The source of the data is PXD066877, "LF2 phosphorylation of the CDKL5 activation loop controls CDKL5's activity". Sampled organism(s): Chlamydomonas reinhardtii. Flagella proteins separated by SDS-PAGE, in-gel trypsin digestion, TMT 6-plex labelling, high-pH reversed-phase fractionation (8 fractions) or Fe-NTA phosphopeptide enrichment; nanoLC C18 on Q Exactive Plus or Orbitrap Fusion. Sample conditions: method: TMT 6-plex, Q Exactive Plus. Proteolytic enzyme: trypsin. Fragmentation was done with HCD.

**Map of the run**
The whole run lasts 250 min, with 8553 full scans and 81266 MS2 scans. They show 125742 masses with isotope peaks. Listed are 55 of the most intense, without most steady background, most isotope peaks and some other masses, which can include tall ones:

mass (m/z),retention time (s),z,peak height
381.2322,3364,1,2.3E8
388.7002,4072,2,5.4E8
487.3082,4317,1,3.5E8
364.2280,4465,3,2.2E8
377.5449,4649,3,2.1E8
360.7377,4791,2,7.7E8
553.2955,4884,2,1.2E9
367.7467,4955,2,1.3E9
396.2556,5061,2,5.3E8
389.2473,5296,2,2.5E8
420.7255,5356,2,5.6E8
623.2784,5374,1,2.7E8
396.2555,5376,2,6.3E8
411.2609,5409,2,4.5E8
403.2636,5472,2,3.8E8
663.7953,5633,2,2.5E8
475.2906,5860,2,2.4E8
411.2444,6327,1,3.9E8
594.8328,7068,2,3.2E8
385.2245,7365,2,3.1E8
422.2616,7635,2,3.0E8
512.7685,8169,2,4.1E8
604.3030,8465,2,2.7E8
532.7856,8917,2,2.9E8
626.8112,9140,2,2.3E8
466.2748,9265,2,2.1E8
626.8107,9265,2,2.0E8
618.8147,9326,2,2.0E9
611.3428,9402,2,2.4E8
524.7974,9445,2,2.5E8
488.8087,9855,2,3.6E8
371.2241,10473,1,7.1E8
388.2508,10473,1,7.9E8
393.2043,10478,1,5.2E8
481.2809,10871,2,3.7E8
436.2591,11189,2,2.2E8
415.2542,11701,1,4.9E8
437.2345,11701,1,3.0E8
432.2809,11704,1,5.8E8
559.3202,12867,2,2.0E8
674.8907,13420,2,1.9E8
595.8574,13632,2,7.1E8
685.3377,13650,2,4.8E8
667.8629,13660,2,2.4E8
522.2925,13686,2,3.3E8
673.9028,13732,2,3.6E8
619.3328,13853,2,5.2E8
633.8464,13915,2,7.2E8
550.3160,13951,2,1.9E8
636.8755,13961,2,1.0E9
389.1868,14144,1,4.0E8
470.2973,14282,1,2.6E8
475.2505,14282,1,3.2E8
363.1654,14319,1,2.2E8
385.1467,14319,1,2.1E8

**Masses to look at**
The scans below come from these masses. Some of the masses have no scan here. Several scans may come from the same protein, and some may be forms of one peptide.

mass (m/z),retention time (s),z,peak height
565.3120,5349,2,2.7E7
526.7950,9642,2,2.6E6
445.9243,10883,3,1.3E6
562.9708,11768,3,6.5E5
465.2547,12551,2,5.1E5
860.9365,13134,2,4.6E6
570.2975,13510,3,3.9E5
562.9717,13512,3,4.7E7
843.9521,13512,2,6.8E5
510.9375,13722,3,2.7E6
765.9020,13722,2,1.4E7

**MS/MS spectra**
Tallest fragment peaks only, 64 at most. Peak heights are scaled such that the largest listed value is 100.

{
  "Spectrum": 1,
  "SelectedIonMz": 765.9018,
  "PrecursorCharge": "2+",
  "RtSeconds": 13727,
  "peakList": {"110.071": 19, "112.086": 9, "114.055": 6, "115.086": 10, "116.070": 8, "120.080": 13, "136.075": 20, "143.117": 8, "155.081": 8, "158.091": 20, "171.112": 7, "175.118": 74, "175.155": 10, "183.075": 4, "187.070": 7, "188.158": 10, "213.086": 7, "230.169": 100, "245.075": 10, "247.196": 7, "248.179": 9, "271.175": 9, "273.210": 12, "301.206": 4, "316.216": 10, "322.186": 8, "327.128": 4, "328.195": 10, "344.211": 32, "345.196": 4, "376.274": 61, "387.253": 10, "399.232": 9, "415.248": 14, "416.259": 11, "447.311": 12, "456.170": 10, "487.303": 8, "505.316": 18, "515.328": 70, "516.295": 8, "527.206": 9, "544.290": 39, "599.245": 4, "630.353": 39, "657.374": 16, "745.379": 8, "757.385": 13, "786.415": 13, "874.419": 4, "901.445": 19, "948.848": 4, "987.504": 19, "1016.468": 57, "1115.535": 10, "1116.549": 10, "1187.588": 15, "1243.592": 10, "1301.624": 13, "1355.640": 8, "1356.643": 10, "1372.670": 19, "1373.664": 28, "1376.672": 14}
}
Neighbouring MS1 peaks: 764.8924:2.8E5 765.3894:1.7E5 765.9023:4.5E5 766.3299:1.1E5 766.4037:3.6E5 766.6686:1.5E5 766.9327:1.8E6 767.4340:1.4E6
First choice: [TMT6plex]-NAELEDDVAGLR, very strong, 99%
Fragment ions:
112.086	imm R-NH3
143.117	internal VA-CO
158.091	y1-NH3
171.112	internal VA
175.118	y1
230.169	cleaved tag
245.075	internal ED
271.175	y2-NH3
316.216	a1
328.195	y3-NH3
344.211	b1
387.253	a2
399.232	y4-NH3
415.248	b2
416.259	y4
515.328	y5
516.295	a3
544.290	b3
630.353	y6
657.374	b4
745.379	y7
757.385	p-NH3^2
786.415	b5
874.419	y8
901.445	b6
987.504	y9
1016.468	b7
1115.535	b8
1116.549	y10
1187.588	y11
1243.592	b10

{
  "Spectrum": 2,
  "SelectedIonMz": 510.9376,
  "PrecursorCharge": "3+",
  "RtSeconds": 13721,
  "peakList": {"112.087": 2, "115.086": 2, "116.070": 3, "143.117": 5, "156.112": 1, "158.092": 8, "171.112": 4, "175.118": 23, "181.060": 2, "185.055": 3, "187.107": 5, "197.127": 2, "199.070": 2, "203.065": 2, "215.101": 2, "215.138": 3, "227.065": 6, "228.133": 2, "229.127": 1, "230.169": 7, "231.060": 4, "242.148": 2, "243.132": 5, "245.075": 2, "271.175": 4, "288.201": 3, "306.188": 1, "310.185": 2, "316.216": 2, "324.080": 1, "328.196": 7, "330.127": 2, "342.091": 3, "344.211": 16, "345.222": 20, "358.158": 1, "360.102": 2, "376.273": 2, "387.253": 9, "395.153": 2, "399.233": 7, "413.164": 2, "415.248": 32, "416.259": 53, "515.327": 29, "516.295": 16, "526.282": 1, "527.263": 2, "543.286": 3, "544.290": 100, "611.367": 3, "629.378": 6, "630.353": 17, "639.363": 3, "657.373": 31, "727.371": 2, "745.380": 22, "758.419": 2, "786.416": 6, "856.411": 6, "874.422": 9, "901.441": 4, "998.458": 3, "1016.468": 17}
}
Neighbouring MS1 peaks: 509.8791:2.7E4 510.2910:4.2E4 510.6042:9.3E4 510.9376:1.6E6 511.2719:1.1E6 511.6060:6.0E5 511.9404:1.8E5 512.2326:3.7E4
Same neutral mass as scan 1, at another charge and at about the same time. The peaks in common include scan 1's b6, b7, y1, y4, y5, y6, y7 and y8.
First choice: [TMT6plex]-NAELEDDVAGLR, very strong, 99%
Fragment ions:
112.087	imm R-NH3
143.117	internal VA-CO
158.092	y1-NH3
171.112	internal VA
175.118	y1
187.107	internal DV-CO
203.065	internal DD-CO
215.101	internal DV
215.138	internal EL-CO
227.065	internal ED-H2O
228.133	internal VAG
230.169	cleaved tag
231.060	internal DD
242.148	internal AGL
243.132	internal EL
245.075	internal ED
271.175	y2-NH3
288.201	y2
316.216	a1
328.196	y3-NH3
330.127	internal DDV
342.091	internal EDD-H2O
344.211	b1
345.222	y3
358.158	internal LED
360.102	internal EDD
387.253	a2
399.233	y4-NH3
415.248	b2
416.259	y4
515.327	y5
516.295	a3
526.282	b3-H2O
527.263	b3-NH3
544.290	b3
629.378	a4
630.353	y6
639.363	b4-H2O
657.373	b4
727.371	y7-H2O
745.380	y7
758.419	a5
786.416	b5
856.411	y8-H2O
874.422	y8
901.441	b6
998.458	b7-H2O
1016.468	b7

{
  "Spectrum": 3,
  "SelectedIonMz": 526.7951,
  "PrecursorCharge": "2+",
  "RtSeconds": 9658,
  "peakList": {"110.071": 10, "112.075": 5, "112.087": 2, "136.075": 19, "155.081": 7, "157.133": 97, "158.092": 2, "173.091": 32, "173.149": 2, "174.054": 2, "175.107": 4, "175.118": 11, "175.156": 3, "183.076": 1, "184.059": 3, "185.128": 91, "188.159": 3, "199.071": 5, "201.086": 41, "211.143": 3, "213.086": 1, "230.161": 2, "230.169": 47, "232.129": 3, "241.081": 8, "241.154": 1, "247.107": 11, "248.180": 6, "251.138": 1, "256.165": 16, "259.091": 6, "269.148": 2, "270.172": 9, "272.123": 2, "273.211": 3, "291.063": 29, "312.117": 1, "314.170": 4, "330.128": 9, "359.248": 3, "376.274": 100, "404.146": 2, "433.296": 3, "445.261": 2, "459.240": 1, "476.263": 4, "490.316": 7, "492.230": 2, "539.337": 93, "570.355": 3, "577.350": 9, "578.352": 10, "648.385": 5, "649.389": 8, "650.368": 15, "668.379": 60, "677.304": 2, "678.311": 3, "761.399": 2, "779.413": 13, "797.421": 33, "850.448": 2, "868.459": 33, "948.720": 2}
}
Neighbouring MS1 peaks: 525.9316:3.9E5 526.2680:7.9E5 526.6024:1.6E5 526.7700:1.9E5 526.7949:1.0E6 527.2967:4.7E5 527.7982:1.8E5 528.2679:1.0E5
First choice: ALAEEYK[TMT6plex], very strong, 98%
Fragment ions:
136.075	imm Y
157.133	a2
173.091	internal AE-CO
183.076	internal AE-H2O
185.128	b2
201.086	internal AE
230.169	cleaved tag
241.081	internal EE-H2O
256.165	b3
259.091	internal EE
312.117	internal AEE-H2O
314.170	internal LAE
330.128	internal AEE
359.248	y1-NH3
376.274	y1
539.337	y2
650.368	y3-H2O
668.379	y3
779.413	y4-H2O
797.421	y4
850.448	y5-H2O
868.459	y5

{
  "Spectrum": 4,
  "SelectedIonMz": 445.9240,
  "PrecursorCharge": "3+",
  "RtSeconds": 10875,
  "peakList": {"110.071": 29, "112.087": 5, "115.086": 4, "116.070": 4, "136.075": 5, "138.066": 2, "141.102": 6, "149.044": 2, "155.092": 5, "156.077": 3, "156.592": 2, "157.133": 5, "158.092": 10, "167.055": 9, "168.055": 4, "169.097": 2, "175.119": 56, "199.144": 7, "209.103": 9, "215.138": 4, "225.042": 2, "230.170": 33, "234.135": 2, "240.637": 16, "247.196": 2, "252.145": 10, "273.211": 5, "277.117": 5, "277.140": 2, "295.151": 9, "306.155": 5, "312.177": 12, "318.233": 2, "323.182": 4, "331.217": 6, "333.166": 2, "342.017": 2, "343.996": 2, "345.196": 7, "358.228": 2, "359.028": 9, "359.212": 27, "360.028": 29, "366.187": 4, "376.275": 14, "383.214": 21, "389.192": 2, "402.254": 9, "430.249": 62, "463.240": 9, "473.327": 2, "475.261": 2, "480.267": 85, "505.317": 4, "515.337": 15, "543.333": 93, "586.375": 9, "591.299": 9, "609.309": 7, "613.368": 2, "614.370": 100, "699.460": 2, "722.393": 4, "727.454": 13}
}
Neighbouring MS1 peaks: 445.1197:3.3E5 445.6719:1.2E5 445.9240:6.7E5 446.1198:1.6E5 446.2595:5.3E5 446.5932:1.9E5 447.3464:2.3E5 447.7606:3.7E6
First choice: [TMT6plex]-EALALEPAHR, very strong, 99%
Fragment ions:
110.071	imm H
112.087	imm R-NH3
141.102	internal PA-CO
156.592	y2^2
158.092	y1-NH3
169.097	internal PA
175.119	y1
209.103	internal AH
230.170	cleaved tag
240.637	y4^2
295.151	y2-NH3
306.155	internal PAH
312.177	y2
331.217	a1
359.212	b1
366.187	y3-NH3
383.214	y3
402.254	a2
430.249	b2
463.240	y4-NH3
480.267	y4
515.337	a3
543.333	b3
586.375	a4
591.299	y5-H2O
609.309	y5
614.370	b4
699.460	a5
722.393	y6
727.454	b5

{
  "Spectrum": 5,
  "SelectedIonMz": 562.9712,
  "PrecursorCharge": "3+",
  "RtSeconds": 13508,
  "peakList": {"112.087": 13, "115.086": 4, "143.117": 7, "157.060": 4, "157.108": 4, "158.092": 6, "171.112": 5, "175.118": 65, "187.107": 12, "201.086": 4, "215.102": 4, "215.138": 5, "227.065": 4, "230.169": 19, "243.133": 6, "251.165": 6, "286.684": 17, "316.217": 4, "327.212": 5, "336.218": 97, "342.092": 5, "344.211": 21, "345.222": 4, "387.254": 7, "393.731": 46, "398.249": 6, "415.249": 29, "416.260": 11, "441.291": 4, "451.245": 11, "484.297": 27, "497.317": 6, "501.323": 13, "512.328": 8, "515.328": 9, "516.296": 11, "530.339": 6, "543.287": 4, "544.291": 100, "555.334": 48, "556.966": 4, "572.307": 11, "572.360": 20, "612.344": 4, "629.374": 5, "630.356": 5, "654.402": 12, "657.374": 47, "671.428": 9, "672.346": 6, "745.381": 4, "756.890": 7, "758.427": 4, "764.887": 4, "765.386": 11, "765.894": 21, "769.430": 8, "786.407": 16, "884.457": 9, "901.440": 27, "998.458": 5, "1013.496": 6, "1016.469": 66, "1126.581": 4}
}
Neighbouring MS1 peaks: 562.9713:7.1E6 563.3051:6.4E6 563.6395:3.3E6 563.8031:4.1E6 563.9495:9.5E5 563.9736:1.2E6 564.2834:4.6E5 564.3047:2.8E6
Relative to scan 2, this peptide measures about 156.10 Da heavier. The peaks in common include that scan's b1, b2, b3, b4, b6, b7 and y1. Shifted by that mass: scan 2's y3 to 501.323 (y4 here), y4 to 572.360 (y5 here), y5 to 671.428 (y6 here).
First choice: [TMT6plex]-NAELEDDVAGLRR, very strong, 99%
Fragment ions:
112.087	imm R-NH3
143.117	internal VA-CO
157.108	y1-H2O
158.092	y1-NH3
171.112	internal VA
175.118	y1
187.107	internal DV-CO
201.086	internal AE
215.102	internal DV
215.138	internal EL-CO
230.169	cleaved tag
243.133	internal EL
251.165	y4^2
286.684	y5^2
316.217	a1
327.212	internal GLR
336.218	y6^2
344.211	b1
387.254	a2
393.731	y7^2
398.249	internal AGLR
415.249	b2
451.245	y8^2
484.297	y4-NH3
501.323	y4
516.296	a3
544.291	b3
555.334	y5-NH3
556.966	p-H2O^3
572.307	y10^2
572.360	y5
654.402	y6-NH3
657.374	b4
671.428	y6
672.346	y12^2
756.890	b12^2
769.430	y7-NH3
884.457	y8-NH3
901.440	b6
998.458	b7-H2O
1013.496	y9-NH3
1016.469	b7
1126.581	y10-NH3

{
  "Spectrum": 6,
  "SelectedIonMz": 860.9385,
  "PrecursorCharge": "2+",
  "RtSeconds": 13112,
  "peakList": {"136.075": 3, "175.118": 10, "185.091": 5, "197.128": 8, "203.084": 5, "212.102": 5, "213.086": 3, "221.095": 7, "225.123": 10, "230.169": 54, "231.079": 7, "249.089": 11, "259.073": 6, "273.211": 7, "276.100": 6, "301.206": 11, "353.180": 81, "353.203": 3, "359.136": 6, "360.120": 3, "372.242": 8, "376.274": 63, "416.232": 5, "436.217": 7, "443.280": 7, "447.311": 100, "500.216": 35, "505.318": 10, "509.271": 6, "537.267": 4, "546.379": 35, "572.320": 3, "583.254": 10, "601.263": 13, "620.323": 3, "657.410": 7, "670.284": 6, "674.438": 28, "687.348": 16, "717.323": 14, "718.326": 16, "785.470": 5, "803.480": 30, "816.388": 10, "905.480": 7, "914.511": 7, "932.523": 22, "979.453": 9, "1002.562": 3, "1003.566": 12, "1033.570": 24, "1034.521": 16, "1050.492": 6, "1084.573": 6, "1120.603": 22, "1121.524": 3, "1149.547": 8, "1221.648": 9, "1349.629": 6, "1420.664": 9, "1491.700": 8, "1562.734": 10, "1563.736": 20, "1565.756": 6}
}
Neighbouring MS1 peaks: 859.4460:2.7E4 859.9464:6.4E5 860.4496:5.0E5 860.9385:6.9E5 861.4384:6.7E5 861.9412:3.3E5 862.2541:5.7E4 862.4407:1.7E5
First choice: [TMT6plex]-AAAEDEYAATGGPLR, very strong, 99%
Fragment ions:
136.075	imm Y
175.118	y1
230.169	cleaved tag
273.211	a1
301.206	b1
372.242	b2
443.280	b3
572.320	b4
687.348	b5
816.388	b6
905.480	y9
979.453	b7
1034.521	y10
1050.492	b8
1121.524	b9
1149.547	y11
1349.629	y13
1420.664	y14

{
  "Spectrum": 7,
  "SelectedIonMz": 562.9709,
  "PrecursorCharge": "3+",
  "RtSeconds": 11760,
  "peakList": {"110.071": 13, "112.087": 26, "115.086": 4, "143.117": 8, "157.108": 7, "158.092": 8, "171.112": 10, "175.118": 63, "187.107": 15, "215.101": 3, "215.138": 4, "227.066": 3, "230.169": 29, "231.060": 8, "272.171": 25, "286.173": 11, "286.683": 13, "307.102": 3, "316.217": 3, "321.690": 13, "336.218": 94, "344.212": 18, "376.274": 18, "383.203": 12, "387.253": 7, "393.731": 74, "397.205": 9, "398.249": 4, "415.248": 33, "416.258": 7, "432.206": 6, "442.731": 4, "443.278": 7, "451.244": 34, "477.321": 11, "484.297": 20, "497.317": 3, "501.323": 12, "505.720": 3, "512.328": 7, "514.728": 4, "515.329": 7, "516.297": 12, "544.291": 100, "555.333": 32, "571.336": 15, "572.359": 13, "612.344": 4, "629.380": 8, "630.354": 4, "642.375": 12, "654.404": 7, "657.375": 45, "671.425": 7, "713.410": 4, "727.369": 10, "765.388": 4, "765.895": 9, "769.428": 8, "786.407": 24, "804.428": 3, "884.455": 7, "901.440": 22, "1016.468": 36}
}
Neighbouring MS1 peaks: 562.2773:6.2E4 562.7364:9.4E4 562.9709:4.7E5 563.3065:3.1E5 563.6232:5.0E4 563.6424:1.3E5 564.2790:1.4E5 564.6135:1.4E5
Same precursor as scan 5, but 29 min earlier. Recurring here: that scan's y1, y4, y5, y5^2, y6, y6^2, y7^2 and y8^2.
First choice: [TMT6plex]-NAELEDDVAGLRR, very strong, 99%
Fragment ions:
112.087	imm R-NH3
143.117	internal VA-CO
157.108	y1-H2O
158.092	y1-NH3
171.112	internal VA
175.118	y1
187.107	internal DV-CO
215.101	internal DV
230.169	cleaved tag
231.060	internal DD
286.683	y5^2
316.217	a1
336.218	y6^2
344.212	b1
387.253	a2
393.731	y7^2
398.249	internal AGLR
415.248	b2
442.731	y8-NH3^2
451.244	y8^2
484.297	y4-NH3
501.323	y4
516.297	a3
544.291	b3
555.333	y5-NH3
572.359	y5
629.380	a4
654.404	y6-NH3
657.375	b4
671.425	y6
769.428	y7-NH3
884.455	y8-NH3
901.440	b6
1016.468	b7

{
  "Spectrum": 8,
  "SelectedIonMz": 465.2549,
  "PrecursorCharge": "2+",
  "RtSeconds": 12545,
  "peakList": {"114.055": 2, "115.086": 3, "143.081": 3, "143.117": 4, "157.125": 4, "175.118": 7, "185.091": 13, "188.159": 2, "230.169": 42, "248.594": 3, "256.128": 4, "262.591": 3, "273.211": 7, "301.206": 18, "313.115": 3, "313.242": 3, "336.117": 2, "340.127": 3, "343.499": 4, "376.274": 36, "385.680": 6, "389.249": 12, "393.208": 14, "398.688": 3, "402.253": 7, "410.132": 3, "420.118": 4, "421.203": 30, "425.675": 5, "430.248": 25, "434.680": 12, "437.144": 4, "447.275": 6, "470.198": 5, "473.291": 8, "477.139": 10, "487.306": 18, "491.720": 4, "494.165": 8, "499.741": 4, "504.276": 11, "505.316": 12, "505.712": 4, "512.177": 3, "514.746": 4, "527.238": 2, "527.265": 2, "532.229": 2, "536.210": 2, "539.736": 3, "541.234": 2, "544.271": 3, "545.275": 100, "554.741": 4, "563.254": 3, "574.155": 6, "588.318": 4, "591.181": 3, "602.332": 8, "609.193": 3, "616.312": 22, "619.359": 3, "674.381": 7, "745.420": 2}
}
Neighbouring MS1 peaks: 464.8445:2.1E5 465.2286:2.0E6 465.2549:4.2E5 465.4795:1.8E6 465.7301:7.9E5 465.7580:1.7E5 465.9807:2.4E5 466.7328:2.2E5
First choice: [Acetyl]-AAAGLDTLR, strong, 90%
Fragment ions:
114.055	b1
175.118	y1
185.091	b2
256.128	b3
389.249	y3
504.276	y4
674.381	y6
745.420	y7

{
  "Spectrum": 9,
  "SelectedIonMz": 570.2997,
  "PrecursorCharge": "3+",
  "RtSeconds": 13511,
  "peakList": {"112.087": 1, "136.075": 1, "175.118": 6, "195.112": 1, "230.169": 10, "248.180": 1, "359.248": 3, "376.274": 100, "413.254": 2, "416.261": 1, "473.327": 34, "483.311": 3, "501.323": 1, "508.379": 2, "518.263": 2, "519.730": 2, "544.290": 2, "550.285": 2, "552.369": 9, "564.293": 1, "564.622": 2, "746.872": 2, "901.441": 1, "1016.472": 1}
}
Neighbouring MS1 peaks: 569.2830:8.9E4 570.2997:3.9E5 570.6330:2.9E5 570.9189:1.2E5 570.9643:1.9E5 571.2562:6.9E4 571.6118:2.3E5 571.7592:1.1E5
First choice: [TMT6plex]-NAELEDDVAGLRR plus a sodium ion in place of a proton (+21.982 Da), site not determined, weak, 40%
Fragment ions:
112.087	imm R-NH3
175.118	y1
230.169	cleaved tag
483.311	y4-H2O
501.323	y4
544.290	b3
564.293	p-H2O^3
564.622	p-NH3^3
901.441	b6

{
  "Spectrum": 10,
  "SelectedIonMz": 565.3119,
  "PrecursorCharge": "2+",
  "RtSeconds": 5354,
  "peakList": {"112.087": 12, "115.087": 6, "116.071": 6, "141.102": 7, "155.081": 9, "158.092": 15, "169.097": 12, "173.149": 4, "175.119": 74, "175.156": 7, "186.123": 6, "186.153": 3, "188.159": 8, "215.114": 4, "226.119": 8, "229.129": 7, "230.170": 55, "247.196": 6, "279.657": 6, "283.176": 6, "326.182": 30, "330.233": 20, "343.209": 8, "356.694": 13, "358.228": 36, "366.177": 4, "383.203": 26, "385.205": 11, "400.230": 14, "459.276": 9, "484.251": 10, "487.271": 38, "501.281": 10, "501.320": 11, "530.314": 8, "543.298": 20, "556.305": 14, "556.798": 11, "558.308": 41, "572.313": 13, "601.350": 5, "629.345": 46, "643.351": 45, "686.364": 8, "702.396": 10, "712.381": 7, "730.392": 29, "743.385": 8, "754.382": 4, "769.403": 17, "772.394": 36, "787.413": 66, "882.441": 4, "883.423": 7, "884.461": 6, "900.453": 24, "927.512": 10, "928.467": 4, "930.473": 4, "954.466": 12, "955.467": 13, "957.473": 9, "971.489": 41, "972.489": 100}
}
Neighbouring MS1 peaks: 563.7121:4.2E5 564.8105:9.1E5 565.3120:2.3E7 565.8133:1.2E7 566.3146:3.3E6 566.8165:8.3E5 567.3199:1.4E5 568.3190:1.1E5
First choice: [TMT6plex]-QEAATGPAR, very strong, 99%
Fragment ions:
112.087	imm R-NH3
141.102	internal PA-CO
155.081	internal GP
158.092	y1-NH3
169.097	internal PA
175.119	y1
226.119	internal GPA
229.129	y2-NH3
230.170	cleaved tag
326.182	y3-NH3
330.233	a1
343.209	y3
358.228	b1
383.203	y4-NH3
400.230	y4
459.276	a2
484.251	y5-NH3
487.271	b2
501.281	y5
530.314	a3
556.305	p-H2O^2
556.798	p-NH3^2
558.308	b3
572.313	y6
601.350	a4
629.345	b4
643.351	y7
702.396	a5
712.381	b5-H2O
730.392	b5
754.382	y8-H2O
769.403	b6-H2O
772.394	y8
787.413	b6
884.461	b7

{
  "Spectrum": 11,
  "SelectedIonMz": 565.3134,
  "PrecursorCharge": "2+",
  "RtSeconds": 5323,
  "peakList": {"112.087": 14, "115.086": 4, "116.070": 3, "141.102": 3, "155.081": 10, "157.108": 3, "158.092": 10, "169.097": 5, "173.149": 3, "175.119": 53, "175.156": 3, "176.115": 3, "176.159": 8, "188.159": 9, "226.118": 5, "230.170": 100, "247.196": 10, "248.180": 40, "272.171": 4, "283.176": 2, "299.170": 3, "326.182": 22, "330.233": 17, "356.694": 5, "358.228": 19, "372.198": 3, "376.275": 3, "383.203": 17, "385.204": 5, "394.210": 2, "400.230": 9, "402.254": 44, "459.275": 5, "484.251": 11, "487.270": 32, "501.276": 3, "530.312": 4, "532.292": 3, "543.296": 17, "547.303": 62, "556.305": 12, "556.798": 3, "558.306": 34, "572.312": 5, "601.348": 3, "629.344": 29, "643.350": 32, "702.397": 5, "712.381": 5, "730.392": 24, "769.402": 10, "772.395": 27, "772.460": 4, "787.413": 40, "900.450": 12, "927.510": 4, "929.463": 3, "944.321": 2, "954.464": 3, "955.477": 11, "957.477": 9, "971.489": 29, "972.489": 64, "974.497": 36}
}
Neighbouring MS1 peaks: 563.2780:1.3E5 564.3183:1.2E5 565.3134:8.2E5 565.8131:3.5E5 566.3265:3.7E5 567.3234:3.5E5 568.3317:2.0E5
Same precursor as scan 10. Shared peaks include that scan's b5, b6, y1, y4, y5, y6, y7 and y8.
First choice: [TMT6plex]-QEAATGPAR, very strong, 99%
Fragment ions:
112.087	imm R-NH3
141.102	internal PA-CO
155.081	internal GP
157.108	y1-H2O
158.092	y1-NH3
169.097	internal PA
175.119	y1
226.118	internal GPA
230.170	cleaved tag
326.182	y3-NH3
330.233	a1
358.228	b1
383.203	y4-NH3
400.230	y4
459.275	a2
484.251	y5-NH3
487.270	b2
501.276	y5
530.312	a3
556.305	p-H2O^2
556.798	p-NH3^2
558.306	b3
572.312	y6
601.348	a4
629.344	b4
643.350	y7
702.397	a5
712.381	b5-H2O
730.392	b5
769.402	b6-H2O
772.395	y8
787.413	b6

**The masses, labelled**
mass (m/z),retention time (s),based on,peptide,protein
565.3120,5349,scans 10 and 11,[TMT6plex]-QEAATGPAR,PF20
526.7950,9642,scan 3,ALAEEYK[TMT6plex],CFAP70
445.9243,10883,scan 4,[TMT6plex]-EALALEPAHR,CFAP70
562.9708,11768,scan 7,[TMT6plex]-NAELEDDVAGLRR,PF20
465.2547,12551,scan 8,[Acetyl]-AAAGLDTLR,PF20
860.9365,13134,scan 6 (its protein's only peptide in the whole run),[TMT6plex]-AAAEDEYAATGGPLR,Pseudouridine synthase I TruA alpha/beta domain-containing protein (A0A2K3CSL6) (rests on one peptide)
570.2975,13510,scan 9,"[TMT6plex]-NAELEDDVAGLRR and a sodium ion in place of a proton (+21.982 Da), position not fixed by the fragments (only a guess)","PF20, if the peptide is right"
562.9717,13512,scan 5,[TMT6plex]-NAELEDDVAGLRR,PF20
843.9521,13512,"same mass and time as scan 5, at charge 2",[TMT6plex]-NAELEDDVAGLRR,PF20
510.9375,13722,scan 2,[TMT6plex]-NAELEDDVAGLR,PF20
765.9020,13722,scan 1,[TMT6plex]-NAELEDDVAGLR,PF20

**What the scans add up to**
- Scans 1, 2, 5, 7, 8, 10 and 11: 4 peptides of Flagellar WD repeat-containing protein Pf20 (PF20, P93107). These scans cover residues 2-10, 51-59 and 121-133 of its 606 residues. Scan 9 may belong here too.
- Scans 3 and 4: 2 peptides of Cilia- and flagella-associated protein 70 (CFAP70, A8ITV9). These scans cover residues 434-440 and 610-619 of its 1104 residues.